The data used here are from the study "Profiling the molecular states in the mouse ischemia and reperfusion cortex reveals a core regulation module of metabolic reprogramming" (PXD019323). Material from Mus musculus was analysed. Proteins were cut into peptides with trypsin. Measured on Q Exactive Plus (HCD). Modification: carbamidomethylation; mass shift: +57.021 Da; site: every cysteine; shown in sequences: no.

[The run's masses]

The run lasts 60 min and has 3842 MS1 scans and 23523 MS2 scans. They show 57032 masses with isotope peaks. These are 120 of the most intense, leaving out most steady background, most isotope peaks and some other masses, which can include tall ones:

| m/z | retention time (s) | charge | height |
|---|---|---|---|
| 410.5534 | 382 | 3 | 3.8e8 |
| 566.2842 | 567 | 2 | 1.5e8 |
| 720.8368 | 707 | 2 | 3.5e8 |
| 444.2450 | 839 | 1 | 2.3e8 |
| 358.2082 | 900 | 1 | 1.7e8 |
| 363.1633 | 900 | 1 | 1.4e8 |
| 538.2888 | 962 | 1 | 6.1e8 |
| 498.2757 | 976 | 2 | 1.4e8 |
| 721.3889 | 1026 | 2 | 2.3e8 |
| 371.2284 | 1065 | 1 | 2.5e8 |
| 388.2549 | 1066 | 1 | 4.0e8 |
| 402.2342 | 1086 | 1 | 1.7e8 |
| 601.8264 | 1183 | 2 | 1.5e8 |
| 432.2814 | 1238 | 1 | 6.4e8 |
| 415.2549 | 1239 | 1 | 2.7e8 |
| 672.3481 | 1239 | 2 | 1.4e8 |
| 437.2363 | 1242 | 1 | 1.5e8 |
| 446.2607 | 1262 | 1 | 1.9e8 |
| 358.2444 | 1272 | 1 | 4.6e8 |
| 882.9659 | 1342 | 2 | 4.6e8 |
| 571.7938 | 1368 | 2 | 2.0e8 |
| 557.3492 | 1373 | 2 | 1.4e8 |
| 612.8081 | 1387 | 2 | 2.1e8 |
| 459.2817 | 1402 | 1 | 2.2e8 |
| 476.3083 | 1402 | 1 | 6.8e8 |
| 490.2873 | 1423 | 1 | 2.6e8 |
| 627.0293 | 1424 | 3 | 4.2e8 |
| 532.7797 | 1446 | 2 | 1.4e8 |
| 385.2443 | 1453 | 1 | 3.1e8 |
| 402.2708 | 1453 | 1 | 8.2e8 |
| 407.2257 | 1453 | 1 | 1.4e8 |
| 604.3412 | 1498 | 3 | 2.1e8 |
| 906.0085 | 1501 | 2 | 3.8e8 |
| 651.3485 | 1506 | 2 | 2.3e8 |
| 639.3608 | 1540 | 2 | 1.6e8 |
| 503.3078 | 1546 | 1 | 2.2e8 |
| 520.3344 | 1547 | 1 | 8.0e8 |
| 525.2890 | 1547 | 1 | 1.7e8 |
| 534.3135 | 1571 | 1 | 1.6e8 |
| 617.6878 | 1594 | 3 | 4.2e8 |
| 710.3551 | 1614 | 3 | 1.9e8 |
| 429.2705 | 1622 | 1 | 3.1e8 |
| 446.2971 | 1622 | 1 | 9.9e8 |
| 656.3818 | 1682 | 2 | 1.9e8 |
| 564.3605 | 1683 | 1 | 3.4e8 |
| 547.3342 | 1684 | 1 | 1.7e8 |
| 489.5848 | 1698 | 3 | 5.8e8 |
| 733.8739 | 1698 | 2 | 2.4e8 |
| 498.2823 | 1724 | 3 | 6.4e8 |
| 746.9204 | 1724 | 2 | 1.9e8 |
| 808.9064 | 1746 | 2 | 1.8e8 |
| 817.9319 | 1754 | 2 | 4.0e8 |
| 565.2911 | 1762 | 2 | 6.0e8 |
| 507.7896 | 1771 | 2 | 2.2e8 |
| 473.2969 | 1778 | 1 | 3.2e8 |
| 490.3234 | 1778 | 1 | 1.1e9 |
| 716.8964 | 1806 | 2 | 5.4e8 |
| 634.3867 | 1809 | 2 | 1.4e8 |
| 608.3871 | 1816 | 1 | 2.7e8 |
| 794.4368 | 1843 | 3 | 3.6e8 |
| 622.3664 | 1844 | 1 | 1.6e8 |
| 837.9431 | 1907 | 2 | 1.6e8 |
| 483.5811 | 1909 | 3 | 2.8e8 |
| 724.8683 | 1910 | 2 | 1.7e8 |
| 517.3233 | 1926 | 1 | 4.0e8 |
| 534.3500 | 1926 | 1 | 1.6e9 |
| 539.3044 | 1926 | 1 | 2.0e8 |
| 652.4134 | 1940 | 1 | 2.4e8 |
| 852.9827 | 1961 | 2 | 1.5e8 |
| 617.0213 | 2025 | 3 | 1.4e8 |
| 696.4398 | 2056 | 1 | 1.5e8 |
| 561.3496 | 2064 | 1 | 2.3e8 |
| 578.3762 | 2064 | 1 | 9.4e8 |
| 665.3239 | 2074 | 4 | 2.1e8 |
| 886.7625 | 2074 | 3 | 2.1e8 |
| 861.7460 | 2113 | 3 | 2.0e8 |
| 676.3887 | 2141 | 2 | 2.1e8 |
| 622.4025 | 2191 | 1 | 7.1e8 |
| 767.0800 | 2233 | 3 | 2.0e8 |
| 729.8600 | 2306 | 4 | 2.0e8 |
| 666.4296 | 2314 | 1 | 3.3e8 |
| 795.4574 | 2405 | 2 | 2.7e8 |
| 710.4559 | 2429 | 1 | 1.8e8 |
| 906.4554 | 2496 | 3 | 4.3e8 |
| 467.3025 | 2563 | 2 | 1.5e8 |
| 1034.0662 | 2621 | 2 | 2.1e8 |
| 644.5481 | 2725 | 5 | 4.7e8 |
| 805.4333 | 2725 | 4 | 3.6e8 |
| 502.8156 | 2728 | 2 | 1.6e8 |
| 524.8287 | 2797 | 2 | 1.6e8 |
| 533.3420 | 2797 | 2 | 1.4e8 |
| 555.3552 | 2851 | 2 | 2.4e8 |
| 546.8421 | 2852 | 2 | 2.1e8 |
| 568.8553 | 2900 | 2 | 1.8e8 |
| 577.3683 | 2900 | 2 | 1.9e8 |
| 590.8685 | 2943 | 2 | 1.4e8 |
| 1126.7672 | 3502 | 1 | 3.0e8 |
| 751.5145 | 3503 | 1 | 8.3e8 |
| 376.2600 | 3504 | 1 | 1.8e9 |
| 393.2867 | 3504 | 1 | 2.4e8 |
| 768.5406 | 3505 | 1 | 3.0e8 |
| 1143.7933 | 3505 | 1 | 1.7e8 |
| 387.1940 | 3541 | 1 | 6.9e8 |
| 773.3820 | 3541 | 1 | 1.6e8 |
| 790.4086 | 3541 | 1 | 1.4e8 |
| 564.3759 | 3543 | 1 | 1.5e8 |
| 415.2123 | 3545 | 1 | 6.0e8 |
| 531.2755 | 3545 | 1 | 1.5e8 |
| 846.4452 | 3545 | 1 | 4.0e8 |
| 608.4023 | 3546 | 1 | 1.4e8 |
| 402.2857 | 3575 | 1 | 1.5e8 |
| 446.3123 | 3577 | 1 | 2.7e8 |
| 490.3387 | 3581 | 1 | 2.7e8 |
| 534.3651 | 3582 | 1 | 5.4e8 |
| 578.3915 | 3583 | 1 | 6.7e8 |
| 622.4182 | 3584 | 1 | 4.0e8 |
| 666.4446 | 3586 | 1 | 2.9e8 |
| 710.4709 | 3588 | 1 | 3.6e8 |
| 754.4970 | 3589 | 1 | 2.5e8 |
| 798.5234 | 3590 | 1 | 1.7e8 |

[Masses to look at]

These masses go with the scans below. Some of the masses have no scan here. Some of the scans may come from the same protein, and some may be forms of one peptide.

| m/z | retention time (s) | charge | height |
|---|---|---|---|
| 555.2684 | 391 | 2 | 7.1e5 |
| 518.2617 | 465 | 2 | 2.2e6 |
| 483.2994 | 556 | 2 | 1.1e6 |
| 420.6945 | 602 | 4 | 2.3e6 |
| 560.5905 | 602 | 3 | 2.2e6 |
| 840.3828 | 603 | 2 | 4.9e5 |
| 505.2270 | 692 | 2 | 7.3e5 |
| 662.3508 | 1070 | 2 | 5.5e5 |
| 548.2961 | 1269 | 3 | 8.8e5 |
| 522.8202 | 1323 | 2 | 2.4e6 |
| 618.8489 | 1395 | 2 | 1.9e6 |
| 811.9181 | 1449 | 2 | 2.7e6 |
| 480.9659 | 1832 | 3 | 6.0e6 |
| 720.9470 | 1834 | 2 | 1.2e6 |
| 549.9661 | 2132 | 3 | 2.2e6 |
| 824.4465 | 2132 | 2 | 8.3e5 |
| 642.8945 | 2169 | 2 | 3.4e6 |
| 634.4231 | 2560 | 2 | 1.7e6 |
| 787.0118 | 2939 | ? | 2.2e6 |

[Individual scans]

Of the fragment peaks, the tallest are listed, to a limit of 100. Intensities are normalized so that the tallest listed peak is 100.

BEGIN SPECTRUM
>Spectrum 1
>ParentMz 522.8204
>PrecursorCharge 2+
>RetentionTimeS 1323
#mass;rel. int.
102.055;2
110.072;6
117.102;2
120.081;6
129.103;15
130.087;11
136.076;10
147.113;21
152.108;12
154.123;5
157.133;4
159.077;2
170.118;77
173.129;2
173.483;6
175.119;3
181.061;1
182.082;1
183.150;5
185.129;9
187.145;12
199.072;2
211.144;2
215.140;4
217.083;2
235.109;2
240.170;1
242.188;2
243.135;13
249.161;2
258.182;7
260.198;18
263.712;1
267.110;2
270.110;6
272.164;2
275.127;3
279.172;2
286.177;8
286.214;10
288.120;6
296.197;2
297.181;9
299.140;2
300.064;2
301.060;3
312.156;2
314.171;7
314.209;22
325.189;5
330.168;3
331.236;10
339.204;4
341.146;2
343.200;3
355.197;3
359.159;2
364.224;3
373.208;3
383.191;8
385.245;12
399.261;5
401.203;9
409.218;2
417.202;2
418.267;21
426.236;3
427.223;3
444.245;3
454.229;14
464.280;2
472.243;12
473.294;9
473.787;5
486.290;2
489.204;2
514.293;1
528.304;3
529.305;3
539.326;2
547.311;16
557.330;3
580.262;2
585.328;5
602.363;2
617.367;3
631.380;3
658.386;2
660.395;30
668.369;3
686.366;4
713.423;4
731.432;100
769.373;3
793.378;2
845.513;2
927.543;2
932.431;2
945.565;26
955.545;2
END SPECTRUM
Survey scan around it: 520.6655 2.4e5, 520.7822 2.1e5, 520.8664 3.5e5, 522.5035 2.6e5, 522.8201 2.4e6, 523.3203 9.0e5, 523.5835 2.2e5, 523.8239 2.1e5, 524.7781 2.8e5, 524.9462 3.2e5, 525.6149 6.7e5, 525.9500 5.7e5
Best candidate: VK[+86.0368]ALESALK
Confidence: probable
Marked peaks:
y7	731.432
y6	660.395
y8	945.565
b2	314.209
y4	418.267
y1	147.113
y2	260.198
y5	547.311
y1-H2O	129.103
internal-LE	243.135
b3	385.245
y1-NH3	130.087
y3	331.236
a2	286.214
b2-NH3	297.181
internal-ALES	401.203
internal-AL	185.129
internal-K[+86.0368]A	286.177
internal-K[+86.0368]A-CO	258.182
internal-ALE	314.171
internal-ESA-H2O	270.110
internal-ESA	288.120
internal-K[+86.0368]AL	399.261
internal-LE-CO	215.140
internal-AL-CO	157.133
y7-H2O	713.423
y5-H2O	529.305
internal-K[+86.0368]ALE	528.304
internal-LES	330.168
y8-H2O^2	464.280
y2-H2O	242.188
internal-ES	217.083
internal-ES-H2O	199.072
internal-LES-H2O	312.156
b2-H2O	296.197
imm E	102.055
internal-SA	159.077

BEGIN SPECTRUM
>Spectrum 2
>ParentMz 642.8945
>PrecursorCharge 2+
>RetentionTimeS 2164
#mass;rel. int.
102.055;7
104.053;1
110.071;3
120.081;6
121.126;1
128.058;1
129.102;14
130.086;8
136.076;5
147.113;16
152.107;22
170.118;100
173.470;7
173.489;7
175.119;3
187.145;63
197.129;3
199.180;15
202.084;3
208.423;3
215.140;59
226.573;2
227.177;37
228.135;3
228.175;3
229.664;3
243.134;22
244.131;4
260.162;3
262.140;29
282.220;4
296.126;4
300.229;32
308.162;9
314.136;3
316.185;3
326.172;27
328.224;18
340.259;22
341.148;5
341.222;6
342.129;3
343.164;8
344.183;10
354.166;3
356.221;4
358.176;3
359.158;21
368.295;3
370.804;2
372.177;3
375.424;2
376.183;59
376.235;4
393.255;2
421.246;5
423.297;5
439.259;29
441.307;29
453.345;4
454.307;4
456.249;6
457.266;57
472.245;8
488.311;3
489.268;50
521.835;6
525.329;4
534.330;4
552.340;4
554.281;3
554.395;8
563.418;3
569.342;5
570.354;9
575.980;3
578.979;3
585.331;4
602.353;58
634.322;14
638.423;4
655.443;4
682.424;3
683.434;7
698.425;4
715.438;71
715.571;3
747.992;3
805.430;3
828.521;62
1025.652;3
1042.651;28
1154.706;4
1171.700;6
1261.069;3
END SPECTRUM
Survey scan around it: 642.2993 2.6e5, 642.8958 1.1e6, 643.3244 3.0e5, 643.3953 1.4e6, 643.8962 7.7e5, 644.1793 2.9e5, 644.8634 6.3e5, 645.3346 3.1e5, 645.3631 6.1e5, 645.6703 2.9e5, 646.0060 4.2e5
Best candidate: LEK[+86.0368]LLLLNDK
Confidence: probable
Marked peaks:
y6	715.438
y7	828.521
y3	376.183
a2	215.140
y5	602.353
b3	457.266
y4	489.268
internal-LL	227.177
internal-K[+86.0368]L-CO	300.229
b3-H2O	439.259
internal-K[+86.0368]LL	441.307
y2	262.140
y8	1042.651
internal-EK[+86.0368]-H2O	326.172
internal-LLL	340.259
b2	243.134
y3-NH3	359.158
internal-K[+86.0368]L	328.224
y1	147.113
internal-LL-CO	199.180
y1-H2O	129.102
internal-EK[+86.0368]	344.183
b4	570.354
y1-NH3	130.086
y4-NH3	472.245
internal-K[+86.0368]LLL	554.395
internal-LND	343.164
imm E	102.055
b5	683.434
internal-LLND	456.249
y9	1171.700
y8^2	521.835
internal-LLN	341.222
y2-H2O	244.131
a5	655.443
internal-LLLN	454.307
y5-NH3	585.331
b4-H2O	552.340
internal-LLLL	453.345
internal-EK[+86.0368]-CO	316.185
internal-LN	228.135
y3-H2O	358.176

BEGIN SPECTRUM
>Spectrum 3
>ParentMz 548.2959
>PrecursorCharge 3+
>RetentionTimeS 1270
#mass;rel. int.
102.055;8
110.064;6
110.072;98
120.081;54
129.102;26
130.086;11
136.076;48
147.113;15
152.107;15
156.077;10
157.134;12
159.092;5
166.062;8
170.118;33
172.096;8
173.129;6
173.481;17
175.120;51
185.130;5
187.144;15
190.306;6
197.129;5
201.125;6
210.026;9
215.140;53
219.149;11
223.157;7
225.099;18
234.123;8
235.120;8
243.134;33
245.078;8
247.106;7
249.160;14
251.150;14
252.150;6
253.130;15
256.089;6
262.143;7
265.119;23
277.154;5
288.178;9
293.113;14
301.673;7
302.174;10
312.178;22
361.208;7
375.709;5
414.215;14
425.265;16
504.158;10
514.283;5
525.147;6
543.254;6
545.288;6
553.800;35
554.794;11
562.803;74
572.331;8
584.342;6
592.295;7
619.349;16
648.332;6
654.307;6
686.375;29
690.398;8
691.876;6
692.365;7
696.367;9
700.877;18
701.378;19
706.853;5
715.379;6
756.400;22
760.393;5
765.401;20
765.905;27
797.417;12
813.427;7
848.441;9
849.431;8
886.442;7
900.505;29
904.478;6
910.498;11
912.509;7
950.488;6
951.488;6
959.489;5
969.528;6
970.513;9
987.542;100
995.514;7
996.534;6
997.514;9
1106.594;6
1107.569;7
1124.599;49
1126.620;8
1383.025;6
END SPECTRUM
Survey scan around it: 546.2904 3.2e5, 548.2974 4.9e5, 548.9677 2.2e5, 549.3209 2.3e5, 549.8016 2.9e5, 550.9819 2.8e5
Best candidate: IEYIHSK[+86.0368]NFIHR
Confidence: probable
Marked peaks:
y7	987.542
imm H	110.072
y8^2	562.803
imm F	120.081
a2	215.140
y1	175.120
y8	1124.599
imm Y	136.076
y8-H2O^2	553.800
b2	243.134
y6	900.505
y5	686.375
y11^2 iso1	765.905
internal-EY-CO	265.119
y11-H2O^2	756.400
y2	312.178
y11^2	765.401
y10^2 iso1	701.378
internal-HS	225.099
y10^2	700.877
y9^2	619.349
y3	425.265
internal-YIH	414.215
internal-YI-CO	249.160
internal-IH	251.150
internal-EY	293.113
internal-SK[+86.0368]	302.174
y7-NH3	970.513
y4	572.331
imm E	102.055
y10-NH3^2	692.365
internal-IH-CO	223.157
y8-NH3	1107.569
internal-EYIH	543.254
y10-H2O^2	691.876
y7-H2O	969.528
y8-H2O	1106.594
internal-YI	277.154

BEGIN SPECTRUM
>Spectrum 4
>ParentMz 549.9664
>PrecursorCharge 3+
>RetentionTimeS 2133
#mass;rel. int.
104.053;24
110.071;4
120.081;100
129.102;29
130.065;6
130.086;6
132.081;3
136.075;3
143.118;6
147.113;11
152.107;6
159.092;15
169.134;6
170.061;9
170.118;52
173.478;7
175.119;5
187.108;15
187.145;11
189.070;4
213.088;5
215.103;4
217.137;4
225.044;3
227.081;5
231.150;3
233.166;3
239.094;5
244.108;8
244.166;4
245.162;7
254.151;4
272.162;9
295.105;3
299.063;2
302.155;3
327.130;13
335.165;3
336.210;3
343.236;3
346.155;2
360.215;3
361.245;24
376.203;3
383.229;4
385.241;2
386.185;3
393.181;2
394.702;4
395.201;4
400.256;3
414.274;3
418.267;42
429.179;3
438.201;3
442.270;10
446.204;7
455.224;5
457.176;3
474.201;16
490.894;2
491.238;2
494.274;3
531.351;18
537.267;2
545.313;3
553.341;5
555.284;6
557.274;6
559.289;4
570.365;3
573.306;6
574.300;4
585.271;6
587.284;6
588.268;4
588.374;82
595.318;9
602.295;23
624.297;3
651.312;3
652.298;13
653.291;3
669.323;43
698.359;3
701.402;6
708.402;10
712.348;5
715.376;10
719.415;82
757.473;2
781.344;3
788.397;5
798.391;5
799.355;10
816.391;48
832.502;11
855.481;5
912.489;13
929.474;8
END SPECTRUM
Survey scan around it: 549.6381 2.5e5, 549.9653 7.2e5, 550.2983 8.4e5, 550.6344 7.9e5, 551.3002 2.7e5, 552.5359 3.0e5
Best candidate: DVKPDNFLMGLGK[+86.0368]K
Confidence: probable
Marked peaks:
imm F	120.081
y6	719.415
y5	588.374
b7	816.391
b6	669.323
y3	418.267
y1-H2O	129.102
y2	361.245
imm M	104.053
y4	531.351
internal-PDNF	474.201
a2	187.108
b6-NH3	652.298
internal-PDN	327.130
y7	832.502
y1	147.113
internal-GLGK[+86.0368]	442.270
internal-GK[+86.0368]	272.162
b8	929.474
y1-NH3	130.086
b5	555.284
internal-PDNFL	587.284
a7	788.397
internal-KPDN	455.224
internal-PD	213.088
internal-MG	189.070
internal-GK[+86.0368]-CO	244.166
b2	215.103
y3-H2O	400.256
y2-H2O	343.236
b6-H2O	651.312
internal-LMG	302.155
b6^2	335.165
b5-H2O	537.267

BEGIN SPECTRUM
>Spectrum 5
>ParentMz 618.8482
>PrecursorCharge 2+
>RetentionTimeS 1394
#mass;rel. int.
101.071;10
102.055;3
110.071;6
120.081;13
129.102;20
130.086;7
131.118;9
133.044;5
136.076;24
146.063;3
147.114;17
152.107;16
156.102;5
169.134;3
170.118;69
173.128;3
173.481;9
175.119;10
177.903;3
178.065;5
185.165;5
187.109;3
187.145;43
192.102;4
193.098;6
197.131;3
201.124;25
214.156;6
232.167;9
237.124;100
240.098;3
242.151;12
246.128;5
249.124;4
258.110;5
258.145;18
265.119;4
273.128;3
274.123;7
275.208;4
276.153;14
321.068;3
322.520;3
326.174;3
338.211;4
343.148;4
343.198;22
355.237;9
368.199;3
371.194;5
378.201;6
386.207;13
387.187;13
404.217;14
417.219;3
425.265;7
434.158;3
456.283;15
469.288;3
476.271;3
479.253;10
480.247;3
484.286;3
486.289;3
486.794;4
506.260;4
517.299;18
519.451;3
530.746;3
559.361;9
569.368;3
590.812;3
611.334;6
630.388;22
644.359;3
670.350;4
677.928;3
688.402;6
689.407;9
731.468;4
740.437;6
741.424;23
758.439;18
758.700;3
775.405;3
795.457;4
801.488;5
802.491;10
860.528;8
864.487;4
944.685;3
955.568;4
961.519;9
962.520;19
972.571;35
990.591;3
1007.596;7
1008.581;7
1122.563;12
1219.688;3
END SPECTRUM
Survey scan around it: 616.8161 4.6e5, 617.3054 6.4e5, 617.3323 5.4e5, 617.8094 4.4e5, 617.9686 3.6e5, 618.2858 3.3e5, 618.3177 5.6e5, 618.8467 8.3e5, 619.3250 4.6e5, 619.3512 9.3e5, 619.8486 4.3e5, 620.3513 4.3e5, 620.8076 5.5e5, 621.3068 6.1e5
Best candidate: TYK[+86.0368]QLLQEK
Confidence: probable
Marked peaks:
a2	237.124
y7	972.571
imm Y	136.076
y6-NH3	741.424
y5	630.388
y1-H2O	129.102
y2-H2O	258.145
y4	517.299
y6	758.439
y1	147.114
internal-K[+86.0368]QL	456.283
y3	404.217
y2	276.153
y3-NH3	387.187
y3-H2O	386.207
imm Q	101.071
b3	479.253
b7	961.519
internal-QLL	355.237
y1-NH3	130.086
y6-H2O	740.437
internal-LQE	371.194
internal-YK[+86.0368]Q	506.260
b2	265.119
y7^2	486.794
internal-K[+86.0368]QLL	569.368
imm E	102.055

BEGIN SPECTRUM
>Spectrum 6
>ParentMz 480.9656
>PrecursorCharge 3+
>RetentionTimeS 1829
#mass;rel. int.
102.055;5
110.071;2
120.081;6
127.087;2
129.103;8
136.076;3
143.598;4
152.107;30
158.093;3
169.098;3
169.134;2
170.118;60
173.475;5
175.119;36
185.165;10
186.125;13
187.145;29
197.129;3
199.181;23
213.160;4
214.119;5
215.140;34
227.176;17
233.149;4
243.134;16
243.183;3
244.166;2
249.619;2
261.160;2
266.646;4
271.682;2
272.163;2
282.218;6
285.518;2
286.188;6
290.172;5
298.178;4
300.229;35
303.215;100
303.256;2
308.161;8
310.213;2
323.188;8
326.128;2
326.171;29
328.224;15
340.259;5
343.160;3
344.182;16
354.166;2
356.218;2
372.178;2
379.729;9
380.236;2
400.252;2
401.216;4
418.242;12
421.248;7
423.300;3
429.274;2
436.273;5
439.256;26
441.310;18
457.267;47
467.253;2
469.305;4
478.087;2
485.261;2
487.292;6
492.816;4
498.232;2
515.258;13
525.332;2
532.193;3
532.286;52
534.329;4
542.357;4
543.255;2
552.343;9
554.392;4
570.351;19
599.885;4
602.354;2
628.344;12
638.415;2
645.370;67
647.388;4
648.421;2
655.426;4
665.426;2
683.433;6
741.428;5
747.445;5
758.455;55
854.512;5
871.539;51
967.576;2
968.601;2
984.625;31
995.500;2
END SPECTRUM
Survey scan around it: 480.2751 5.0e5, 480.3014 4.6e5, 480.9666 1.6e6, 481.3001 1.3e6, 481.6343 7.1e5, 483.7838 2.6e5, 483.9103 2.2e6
Against scan 2, this peptide measures about 156.10 Da heavier. The peaks in common include scan 2's b2, b3, b4 and b5. Moved by the same mass: scan 2's y1 to 303.215 (y2 here), y2 to 418.242 (y3 here), y3 to 532.286 (y4 here), y4 to 645.370 (y5 here), y5 to 758.455 (y6 here).
Best candidate: LEK[+86.0368]LLLLNDKR
Confidence: probable
Marked peaks:
y2	303.215
y5	645.370
y6	758.455
y4	532.286
y7	871.539
b3	457.267
y1	175.119
internal-K[+86.0368]L-CO	300.229
a2	215.140
y8	984.625
internal-EK[+86.0368]-H2O	326.171
b3-H2O	439.256
internal-LL-CO	199.181
b4	570.351
internal-K[+86.0368]LL	441.310
internal-LL	227.176
b2	243.134
internal-EK[+86.0368]	344.182
internal-K[+86.0368]L	328.224
y4-NH3	515.258
y3	418.242
y5-NH3	628.344
y6^2	379.729
b4-H2O	552.343
y5^2	323.188
b5	683.433
y2-NH3	286.188
imm E	102.055
y6-NH3	741.428
y7-NH3	854.512
internal-LLL	340.259
y7^2	436.273
y3-NH3	401.216
y8^2	492.816
internal-K[+86.0368]LLL	554.392
y9^2	599.885
y2-NH3^2	143.598
a4	542.357
y4^2	266.646
internal-LND	343.160
y1-NH3	158.093
b5-H2O	665.426
a3	429.274

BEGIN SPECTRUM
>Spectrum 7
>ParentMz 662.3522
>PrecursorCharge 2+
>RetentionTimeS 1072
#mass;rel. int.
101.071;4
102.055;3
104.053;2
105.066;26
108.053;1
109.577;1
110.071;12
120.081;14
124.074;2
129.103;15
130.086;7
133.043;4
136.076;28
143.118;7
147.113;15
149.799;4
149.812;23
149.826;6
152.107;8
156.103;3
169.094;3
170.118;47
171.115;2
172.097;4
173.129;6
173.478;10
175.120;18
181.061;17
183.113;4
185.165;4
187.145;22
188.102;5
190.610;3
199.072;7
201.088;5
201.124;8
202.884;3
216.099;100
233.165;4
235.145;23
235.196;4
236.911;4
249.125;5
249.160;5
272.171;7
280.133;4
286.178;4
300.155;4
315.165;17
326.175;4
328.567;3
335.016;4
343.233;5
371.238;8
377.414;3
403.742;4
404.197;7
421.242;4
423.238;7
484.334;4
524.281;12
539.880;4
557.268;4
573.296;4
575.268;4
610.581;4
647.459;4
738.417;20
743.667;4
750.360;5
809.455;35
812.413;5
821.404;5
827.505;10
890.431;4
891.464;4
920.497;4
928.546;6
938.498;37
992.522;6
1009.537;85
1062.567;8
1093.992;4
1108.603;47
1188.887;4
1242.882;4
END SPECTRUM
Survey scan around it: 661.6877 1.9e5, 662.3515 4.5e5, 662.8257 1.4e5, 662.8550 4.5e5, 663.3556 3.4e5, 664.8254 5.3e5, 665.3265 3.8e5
Best candidate: SQVAEAK[+86.0368]TTFR
Confidence: probable
Marked peaks:
b2	216.099
y8	1009.537
y9	1108.603
y7	938.498
y6	809.455
y5	738.417
y1	175.120
b3	315.165
imm F	120.081
y4	524.281
y3	423.238
b2-NH3	199.072
internal-VA-CO	143.118
a2	188.102
internal-AE	201.088
internal-TF	249.125
imm Q	101.071
internal-VAE	300.155
internal-AK[+86.0368]	286.178
imm E	102.055
internal-VA	171.115

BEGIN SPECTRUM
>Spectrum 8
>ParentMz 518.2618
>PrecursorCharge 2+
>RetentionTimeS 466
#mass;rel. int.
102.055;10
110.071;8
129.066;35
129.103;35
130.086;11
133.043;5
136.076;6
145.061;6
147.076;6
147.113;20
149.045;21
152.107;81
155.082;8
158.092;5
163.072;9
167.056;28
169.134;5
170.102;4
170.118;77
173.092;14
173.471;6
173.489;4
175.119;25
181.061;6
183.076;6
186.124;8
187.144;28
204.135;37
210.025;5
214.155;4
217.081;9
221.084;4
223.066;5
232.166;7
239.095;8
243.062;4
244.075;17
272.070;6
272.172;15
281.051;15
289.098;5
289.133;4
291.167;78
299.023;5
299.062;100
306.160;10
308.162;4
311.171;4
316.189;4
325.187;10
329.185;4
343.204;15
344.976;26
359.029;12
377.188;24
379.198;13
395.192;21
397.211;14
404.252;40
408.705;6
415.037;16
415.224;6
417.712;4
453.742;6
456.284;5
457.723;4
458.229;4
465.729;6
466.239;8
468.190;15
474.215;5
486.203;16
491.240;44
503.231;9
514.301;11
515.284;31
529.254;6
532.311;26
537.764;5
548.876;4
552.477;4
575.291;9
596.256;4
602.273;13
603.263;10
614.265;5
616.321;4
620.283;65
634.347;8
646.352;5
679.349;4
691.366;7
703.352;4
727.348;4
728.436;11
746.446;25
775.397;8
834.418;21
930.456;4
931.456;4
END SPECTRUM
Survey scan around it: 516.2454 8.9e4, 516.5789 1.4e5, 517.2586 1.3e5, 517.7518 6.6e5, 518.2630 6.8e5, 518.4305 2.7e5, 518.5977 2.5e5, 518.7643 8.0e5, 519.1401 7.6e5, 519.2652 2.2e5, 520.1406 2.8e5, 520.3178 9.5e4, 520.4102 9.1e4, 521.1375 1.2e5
Best candidate: ECK[+86.0368]QLSGK
Confidence: probable
Marked peaks:
y3	291.167
y4	404.252
y2	204.135
y1-H2O	129.103
y5-NH3	515.284
y5	532.311
y6	746.446
y1	147.113
b3-H2O	486.203
y5-H2O	514.301
y6-H2O	728.436
y1-NH3	130.086
a1	102.055
internal-CK[+86.0368]Q	503.231
y2-H2O	186.124
b2-H2O	272.070
y7^2	453.742
imm C(cam)	133.043
internal-K[+86.0368]QL	456.284
b4-H2O	614.265
b5-H2O	727.348
internal-QLS	329.185
internal-QLS-H2O	311.171

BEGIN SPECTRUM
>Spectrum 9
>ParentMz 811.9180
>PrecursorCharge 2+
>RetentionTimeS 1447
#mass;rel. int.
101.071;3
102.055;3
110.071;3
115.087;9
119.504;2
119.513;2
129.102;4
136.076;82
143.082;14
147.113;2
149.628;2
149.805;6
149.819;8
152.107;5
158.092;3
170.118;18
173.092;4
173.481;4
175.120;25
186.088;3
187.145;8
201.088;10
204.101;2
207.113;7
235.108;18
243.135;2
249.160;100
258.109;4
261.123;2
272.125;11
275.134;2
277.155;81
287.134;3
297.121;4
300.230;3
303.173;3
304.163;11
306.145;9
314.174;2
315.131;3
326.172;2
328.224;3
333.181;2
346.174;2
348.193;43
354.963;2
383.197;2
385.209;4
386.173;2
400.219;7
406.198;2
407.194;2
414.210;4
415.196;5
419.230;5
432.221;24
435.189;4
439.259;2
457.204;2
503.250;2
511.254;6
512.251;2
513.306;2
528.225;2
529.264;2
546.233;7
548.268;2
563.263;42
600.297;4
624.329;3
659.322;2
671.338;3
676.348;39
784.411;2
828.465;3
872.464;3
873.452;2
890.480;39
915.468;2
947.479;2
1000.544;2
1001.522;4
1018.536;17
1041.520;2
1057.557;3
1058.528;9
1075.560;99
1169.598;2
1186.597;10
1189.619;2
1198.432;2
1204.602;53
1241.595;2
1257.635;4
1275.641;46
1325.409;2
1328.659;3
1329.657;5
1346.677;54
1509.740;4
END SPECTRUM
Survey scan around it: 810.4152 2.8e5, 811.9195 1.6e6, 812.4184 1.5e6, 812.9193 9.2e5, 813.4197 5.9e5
Best candidate: LYAAEGQK[+86.0368]LMQER
Confidence: probable
Marked peaks:
a2	249.160
y8	1075.560
imm Y	136.076
b2	277.155
y11	1346.677
y9	1204.602
y10	1275.641
b3	348.193
y4	563.263
y6	890.480
y5	676.348
y1	175.120
y3	432.221
internal-YA	235.108
y7	1018.536
internal-AA	143.082
internal-AAE	272.125
y2	304.163
y9-H2O	1186.597
internal-AE	201.088
internal-YAA	306.145
internal-AA-CO	115.087
y8-NH3	1058.528
internal-YA-CO	207.113
internal-GQK[+86.0368]	400.219
y4-NH3	546.233
y3-NH3	415.196
y11-NH3	1329.657
b4	419.230
y12	1509.740
internal-AE-CO	173.092
y10-H2O	1257.635
y3-H2O	414.210
internal-YAAE	435.189
internal-EGQ-H2O	297.121
internal-QE	258.109
internal-GQ	186.088
internal-EGQ	315.131
y1-NH3	158.092
internal-K[+86.0368]L-CO	300.230
imm E	102.055
y8-H2O	1057.557
y6-H2O	872.464
y11-H2O	1328.659
imm Q	101.071
internal-K[+86.0368]L	328.224
y2-NH3	287.134
b8	947.479
y5-NH3	659.322
y6-NH3	873.452
b5	548.268
internal-EGQK[+86.0368]	529.264
internal-GQK[+86.0368]L	513.306

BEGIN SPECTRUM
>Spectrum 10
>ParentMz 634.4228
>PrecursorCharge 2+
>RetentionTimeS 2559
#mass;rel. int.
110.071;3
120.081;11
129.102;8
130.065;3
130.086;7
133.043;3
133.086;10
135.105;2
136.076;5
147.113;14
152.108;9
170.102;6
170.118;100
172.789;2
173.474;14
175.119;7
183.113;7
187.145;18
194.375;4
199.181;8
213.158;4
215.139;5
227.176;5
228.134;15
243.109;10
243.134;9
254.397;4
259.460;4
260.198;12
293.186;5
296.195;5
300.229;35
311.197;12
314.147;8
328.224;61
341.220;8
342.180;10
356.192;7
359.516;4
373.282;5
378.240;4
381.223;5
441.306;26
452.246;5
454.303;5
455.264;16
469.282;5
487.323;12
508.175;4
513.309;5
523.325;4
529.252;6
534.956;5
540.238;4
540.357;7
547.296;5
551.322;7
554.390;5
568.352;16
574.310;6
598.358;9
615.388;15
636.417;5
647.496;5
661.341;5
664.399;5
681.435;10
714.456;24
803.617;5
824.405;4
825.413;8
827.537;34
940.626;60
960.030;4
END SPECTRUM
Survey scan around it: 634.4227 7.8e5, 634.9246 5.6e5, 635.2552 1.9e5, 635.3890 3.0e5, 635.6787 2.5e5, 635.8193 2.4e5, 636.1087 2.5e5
Best candidate: LK[+86.0368]LLVQNILK
Confidence: probable
Marked peaks:
b2	328.224
y8	940.626
a2	300.229
y7	827.537
b3	441.306
y6	714.456
internal-LVQN	455.264
y5	615.388
internal-VQ	228.134
y1	147.113
y4	487.323
b2-NH3	311.197
y2	260.198
internal-QN	243.109
internal-VQN	342.180
y5-NH3	598.358
internal-LVQ	341.220
internal-LL-CO	199.181
y1-H2O	129.102
internal-QNI	356.192
y1-NH3	130.086
internal-LLVQ	454.303
internal-QNIL	469.282
internal-LL	227.176
b4	554.390
y3	373.282
internal-LV	213.158

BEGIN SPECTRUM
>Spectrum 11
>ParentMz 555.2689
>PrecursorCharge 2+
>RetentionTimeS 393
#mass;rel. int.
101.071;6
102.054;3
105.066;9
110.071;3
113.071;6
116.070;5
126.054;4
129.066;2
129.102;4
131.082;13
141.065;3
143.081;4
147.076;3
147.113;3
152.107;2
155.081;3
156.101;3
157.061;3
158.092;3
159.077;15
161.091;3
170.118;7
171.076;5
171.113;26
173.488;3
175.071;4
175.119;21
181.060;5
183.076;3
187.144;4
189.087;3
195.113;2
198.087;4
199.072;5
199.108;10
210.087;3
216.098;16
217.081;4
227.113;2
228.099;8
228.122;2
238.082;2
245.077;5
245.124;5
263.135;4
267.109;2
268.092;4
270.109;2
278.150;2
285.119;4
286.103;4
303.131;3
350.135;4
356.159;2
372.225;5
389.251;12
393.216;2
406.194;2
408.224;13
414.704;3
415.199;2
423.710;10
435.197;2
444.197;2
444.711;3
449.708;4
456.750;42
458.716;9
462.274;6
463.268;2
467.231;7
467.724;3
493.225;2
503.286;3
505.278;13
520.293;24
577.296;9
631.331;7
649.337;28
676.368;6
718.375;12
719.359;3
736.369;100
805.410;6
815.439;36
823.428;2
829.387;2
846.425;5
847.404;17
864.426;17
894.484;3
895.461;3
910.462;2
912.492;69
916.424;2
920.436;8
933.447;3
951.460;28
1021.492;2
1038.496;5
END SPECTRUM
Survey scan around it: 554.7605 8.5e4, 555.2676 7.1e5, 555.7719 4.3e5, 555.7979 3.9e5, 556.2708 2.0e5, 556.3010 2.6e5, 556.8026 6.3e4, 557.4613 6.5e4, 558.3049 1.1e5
Best candidate: ASSQSEMK[+86.0368]R
Confidence: probable
Marked peaks:
y5	736.369
y4	649.337
y7	951.460
y3	520.293
y1	175.119
y6-NH3	847.404
y6	864.426
internal-SQ	216.098
b2	159.077
a2	131.082
y2	389.251
y6-H2O^2	423.710
b3-H2O	228.099
y7-H2O^2	467.231
y4-H2O	631.331
imm Q	101.071
internal-SE-H2O	199.072
y2-NH3	372.225
y8	1038.496
internal-SE	217.081
internal-SQ-H2O	198.087
internal-SS	175.071
internal-SSQ-H2O	285.119
y7-H2O	933.447
internal-SSQ	303.131
y7-NH3^2	467.724
imm E	102.054
internal-SS-CO	147.076
b2-H2O	141.065
y1-NH3	158.092
internal-SS-H2O	157.061
internal-SE-CO	189.087
b4-H2O	356.159

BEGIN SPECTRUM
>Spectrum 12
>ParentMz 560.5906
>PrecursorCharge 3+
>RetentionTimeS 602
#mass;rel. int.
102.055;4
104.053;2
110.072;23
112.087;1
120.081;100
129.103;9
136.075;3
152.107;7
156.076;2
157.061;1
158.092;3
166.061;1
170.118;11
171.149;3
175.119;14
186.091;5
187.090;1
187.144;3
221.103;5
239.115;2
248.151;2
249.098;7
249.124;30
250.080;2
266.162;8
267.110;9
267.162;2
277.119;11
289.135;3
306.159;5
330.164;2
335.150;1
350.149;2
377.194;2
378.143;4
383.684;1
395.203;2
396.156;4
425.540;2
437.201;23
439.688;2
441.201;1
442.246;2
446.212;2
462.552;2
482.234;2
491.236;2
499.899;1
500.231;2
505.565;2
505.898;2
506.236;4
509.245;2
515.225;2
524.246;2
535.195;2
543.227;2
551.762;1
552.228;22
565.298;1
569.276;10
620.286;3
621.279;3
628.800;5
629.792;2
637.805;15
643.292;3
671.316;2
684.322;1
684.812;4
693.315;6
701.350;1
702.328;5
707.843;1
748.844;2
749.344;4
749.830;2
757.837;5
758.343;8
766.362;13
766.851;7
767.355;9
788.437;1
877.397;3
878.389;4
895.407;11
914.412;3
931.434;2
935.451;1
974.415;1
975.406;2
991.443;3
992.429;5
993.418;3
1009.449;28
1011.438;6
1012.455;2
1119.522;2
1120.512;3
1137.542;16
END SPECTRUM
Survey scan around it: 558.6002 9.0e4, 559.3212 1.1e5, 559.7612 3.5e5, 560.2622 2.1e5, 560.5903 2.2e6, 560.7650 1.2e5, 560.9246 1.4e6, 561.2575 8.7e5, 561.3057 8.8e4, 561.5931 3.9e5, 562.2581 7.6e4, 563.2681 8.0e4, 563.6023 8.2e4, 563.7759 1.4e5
Best candidate: FEEHKNEK[+86.0368]DMMR
Confidence: probable
Marked peaks:
imm F	120.081
a2	249.124
y7	1009.449
imm H	110.072
y3	437.201
y4	552.228
y8	1137.542
y9^2	637.805
y1	175.119
y5	766.362
y6	895.407
b2	277.119
y8^2	569.276
internal-EH	267.110
b6-H2O	767.355
y11-NH3^2	758.343
internal-HK	266.162
internal-EH-H2O	249.098
y11^2	766.851
y10-H2O^2	693.315
y11-H2O^2	757.837
y7-NH3	992.429
y2	306.159
y10^2	702.328
y9-H2O^2	628.800
imm E	102.055
b7	914.412
y2-NH3	289.135
y6-H2O	877.397
y7-H2O	991.443
y8-NH3	1120.512
y1-NH3	158.092
b4	543.227
y9^3	425.540
internal-EHK-H2O	377.194
y6-NH3^2	439.688
internal-EHKN	509.245
b5	671.316
internal-EHK	395.203
internal-K[+86.0368]D	330.164
y8-H2O	1119.522
imm M	104.053
a4	515.225
internal-EEHK	524.246
internal-EH-CO	239.115
y5^2	383.684
imm R-NH3	112.087

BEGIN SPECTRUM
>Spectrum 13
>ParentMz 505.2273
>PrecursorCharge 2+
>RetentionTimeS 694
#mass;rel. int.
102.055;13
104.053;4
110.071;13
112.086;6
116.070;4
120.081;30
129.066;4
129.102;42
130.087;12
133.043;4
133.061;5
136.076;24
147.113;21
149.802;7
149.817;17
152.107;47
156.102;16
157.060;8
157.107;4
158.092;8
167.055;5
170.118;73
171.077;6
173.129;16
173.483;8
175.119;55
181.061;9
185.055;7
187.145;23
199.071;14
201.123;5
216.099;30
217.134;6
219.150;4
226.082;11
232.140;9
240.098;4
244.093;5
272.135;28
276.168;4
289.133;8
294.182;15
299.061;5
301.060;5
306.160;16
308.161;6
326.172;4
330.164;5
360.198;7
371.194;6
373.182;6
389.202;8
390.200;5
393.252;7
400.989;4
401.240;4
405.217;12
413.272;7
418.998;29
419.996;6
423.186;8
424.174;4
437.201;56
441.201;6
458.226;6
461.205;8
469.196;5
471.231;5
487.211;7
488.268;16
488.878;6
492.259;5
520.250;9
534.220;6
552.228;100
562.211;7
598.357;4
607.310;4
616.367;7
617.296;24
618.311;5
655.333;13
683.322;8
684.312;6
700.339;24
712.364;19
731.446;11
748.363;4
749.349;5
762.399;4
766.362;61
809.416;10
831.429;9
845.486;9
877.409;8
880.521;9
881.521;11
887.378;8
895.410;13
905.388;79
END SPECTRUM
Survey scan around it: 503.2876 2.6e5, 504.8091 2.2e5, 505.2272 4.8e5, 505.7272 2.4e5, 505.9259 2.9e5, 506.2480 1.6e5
Relative to scan 12, the neutral mass is about 670.31 Da lighter. Recurring here: scan 12's y1, y2, y3, y4, y5 and y6.
Best candidate: NEK[+86.0368]DMMR
Confidence: probable
Marked peaks:
y4	552.228
y5	766.362
y3	437.201
y1	175.119
a2	216.099
y2	306.160
imm E	102.055
y6	895.410
b2-H2O	226.082
y1-NH3	158.092
y2-NH3	289.133
internal-K[+86.0368]DM	461.205
b3	458.226
imm R-NH3	112.086
b3-NH3	441.201
y4-H2O	534.220
b2	244.093
imm M	104.053
y1-H2O	157.107

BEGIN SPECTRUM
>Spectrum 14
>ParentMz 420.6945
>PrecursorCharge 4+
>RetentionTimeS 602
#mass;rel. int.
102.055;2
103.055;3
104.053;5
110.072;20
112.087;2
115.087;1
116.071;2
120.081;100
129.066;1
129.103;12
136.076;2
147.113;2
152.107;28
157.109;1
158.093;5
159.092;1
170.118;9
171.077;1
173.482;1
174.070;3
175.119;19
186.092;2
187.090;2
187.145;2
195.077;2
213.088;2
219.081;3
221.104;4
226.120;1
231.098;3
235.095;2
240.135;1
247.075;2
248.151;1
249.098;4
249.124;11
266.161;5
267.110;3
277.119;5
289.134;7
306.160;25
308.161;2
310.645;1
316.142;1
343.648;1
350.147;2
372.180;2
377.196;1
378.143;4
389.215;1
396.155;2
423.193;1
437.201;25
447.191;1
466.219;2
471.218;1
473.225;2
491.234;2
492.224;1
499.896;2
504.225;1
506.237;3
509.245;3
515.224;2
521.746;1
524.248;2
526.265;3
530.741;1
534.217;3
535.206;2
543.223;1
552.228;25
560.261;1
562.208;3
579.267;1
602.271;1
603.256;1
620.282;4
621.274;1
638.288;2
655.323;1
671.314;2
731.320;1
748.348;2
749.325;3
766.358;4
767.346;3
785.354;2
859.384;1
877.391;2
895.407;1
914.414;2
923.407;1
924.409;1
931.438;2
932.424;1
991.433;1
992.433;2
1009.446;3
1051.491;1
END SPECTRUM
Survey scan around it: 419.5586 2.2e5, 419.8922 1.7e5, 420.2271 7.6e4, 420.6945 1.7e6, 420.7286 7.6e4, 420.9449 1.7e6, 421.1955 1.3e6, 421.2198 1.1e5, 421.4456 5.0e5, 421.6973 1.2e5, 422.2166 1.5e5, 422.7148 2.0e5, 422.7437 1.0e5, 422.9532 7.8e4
The same neutral mass as scan 12, in a different charge state and at about the same time. Recurring here: scan 12's b7, y1, y2, y3, y4, y5, y6 and y7.
Best candidate: FEEHKNEK[+86.0368]DMMR
Confidence: probable
Marked peaks:
imm F	120.081
y2	306.160
y4	552.228
y3	437.201
imm H	110.072
y1	175.119
a2	249.124
y2-NH3	289.134
b2	277.119
internal-HK	266.161
y1-NH3	158.093
imm M	104.053
internal-EEH-H2O	378.143
y5	766.358
internal-EH-H2O	249.098
internal-EH	267.110
y5-NH3	749.325
b6-H2O	767.346
y4-H2O	534.217
internal-EHKN	509.245
y7	1009.446
internal-DM-CO	219.081
b7	914.414
y5-H2O	748.348
imm R-NH3	112.087
a4	515.224
y4-NH3	535.206
internal-EEHK	524.248
b5	671.314
internal-DM	247.075
internal-EEH	396.155
imm E	102.055
y6-H2O	877.391
b6	785.354
y7-H2O	991.433
b4	543.223
y6	895.407
y1-H2O	157.109

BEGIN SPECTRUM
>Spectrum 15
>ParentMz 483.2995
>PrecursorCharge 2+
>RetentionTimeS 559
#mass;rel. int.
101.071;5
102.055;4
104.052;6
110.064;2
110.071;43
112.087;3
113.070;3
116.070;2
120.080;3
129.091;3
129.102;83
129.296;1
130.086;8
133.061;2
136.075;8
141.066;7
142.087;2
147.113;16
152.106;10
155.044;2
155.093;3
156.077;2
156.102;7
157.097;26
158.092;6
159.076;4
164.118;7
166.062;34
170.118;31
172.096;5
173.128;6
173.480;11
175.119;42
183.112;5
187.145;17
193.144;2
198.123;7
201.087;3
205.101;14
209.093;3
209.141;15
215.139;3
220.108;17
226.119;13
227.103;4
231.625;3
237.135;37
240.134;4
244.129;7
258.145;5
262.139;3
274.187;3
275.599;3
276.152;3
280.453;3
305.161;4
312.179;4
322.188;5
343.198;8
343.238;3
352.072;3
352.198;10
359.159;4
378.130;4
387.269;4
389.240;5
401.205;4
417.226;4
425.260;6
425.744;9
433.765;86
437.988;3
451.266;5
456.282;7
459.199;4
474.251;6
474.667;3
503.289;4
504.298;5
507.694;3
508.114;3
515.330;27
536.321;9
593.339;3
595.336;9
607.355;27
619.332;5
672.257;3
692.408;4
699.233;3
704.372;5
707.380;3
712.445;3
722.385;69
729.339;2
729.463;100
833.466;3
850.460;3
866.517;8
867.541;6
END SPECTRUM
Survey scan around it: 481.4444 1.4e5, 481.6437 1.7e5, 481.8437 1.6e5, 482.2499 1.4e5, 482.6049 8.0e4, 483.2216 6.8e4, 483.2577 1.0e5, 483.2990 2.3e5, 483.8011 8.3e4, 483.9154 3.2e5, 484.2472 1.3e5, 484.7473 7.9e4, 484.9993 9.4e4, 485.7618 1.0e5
Best candidate: VHK[+86.0368]QLVR
Confidence: probable
Marked peaks:
y5	729.463
y6^2	433.765
imm H	110.071
y1	175.119
b2	237.135
y4	515.330
a2	209.141
y6	866.517
internal-K[+86.0368]QL	456.282
y1-NH3	158.092
imm Q	101.071
b3	451.266
y3	387.269
b5	692.408
imm R-NH3	112.087
y2	274.187
internal-HK[+86.0368]QL	593.339
y5-NH3	712.445

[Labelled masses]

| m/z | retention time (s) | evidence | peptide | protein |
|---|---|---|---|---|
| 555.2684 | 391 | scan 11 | ASSQSEMK[+86.0368]R | Ngef |
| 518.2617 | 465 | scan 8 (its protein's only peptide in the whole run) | ECK[+86.0368]QLSGK | Cttnbp2 (rests on one peptide) |
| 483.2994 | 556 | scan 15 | VHK[+86.0368]QLVR | Kif5c (or a close relative) |
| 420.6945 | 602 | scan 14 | FEEHKNEK[+86.0368]DMMR | Ndufb9 |
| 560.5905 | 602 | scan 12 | FEEHKNEK[+86.0368]DMMR | Ndufb9 |
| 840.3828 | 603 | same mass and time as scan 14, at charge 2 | FEEHKNEK[+86.0368]DMMR | Ndufb9 |
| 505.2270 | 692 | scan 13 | NEK[+86.0368]DMMR | Ndufb9 |
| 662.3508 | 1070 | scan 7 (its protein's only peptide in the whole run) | SQVAEAK[+86.0368]TTFR | Mia2 (rests on one peptide) |
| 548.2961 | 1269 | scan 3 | IEYIHSK[+86.0368]NFIHR | Csnk1d (or a close relative) |
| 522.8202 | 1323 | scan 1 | VK[+86.0368]ALESALK | Kif5c (or a close relative) |
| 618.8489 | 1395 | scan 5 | TYK[+86.0368]QLLQEK | Ngef |
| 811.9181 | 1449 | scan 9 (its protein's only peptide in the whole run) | LYAAEGQK[+86.0368]LMQER | Cul4b (rests on one peptide) |
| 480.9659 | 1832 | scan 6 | LEK[+86.0368]LLLLNDKR | Kif5c |
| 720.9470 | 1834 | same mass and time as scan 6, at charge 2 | LEK[+86.0368]LLLLNDKR | Kif5c |
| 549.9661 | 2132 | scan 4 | DVKPDNFLMGLGK[+86.0368]K | Csnk1d (or a close relative) |
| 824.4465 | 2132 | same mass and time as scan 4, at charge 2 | DVKPDNFLMGLGK[+86.0368]K | Csnk1d (or a close relative) |
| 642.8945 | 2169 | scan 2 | LEK[+86.0368]LLLLNDK | Kif5c |
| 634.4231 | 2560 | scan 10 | LK[+86.0368]LLVQNILK | Ngef |
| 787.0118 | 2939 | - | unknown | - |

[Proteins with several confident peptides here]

- Scans 1, 2, 6 and 15: 4 peptides of Kinesin heavy chain isoform 5C (Kif5c, P28738). These scans cover residues 766-776, 846-852 and 875-883 of its 956 residues. 2 of the peptides could also come from a close relative.
- Scans 3 and 4: 2 peptides of Casein kinase I isoform delta (Csnk1d, Q9DC28). These scans cover residues 116-141 of its 415 residues. Each could also come from a close relative.
- Scans 5, 10 and 11: 3 peptides of Ephexin-1 (Ngef, Q8CHT1). These scans cover residues 376-384, 419-428 and 583-591 of its 710 residues.
- Scans 12, 13 and 14: 2 peptides of NADH dehydrogenase [ubiquinone] 1 beta subcomplex subunit 9 (Ndufb9, Q9CQJ8). These scans cover residues 48-59 of its 179 residues.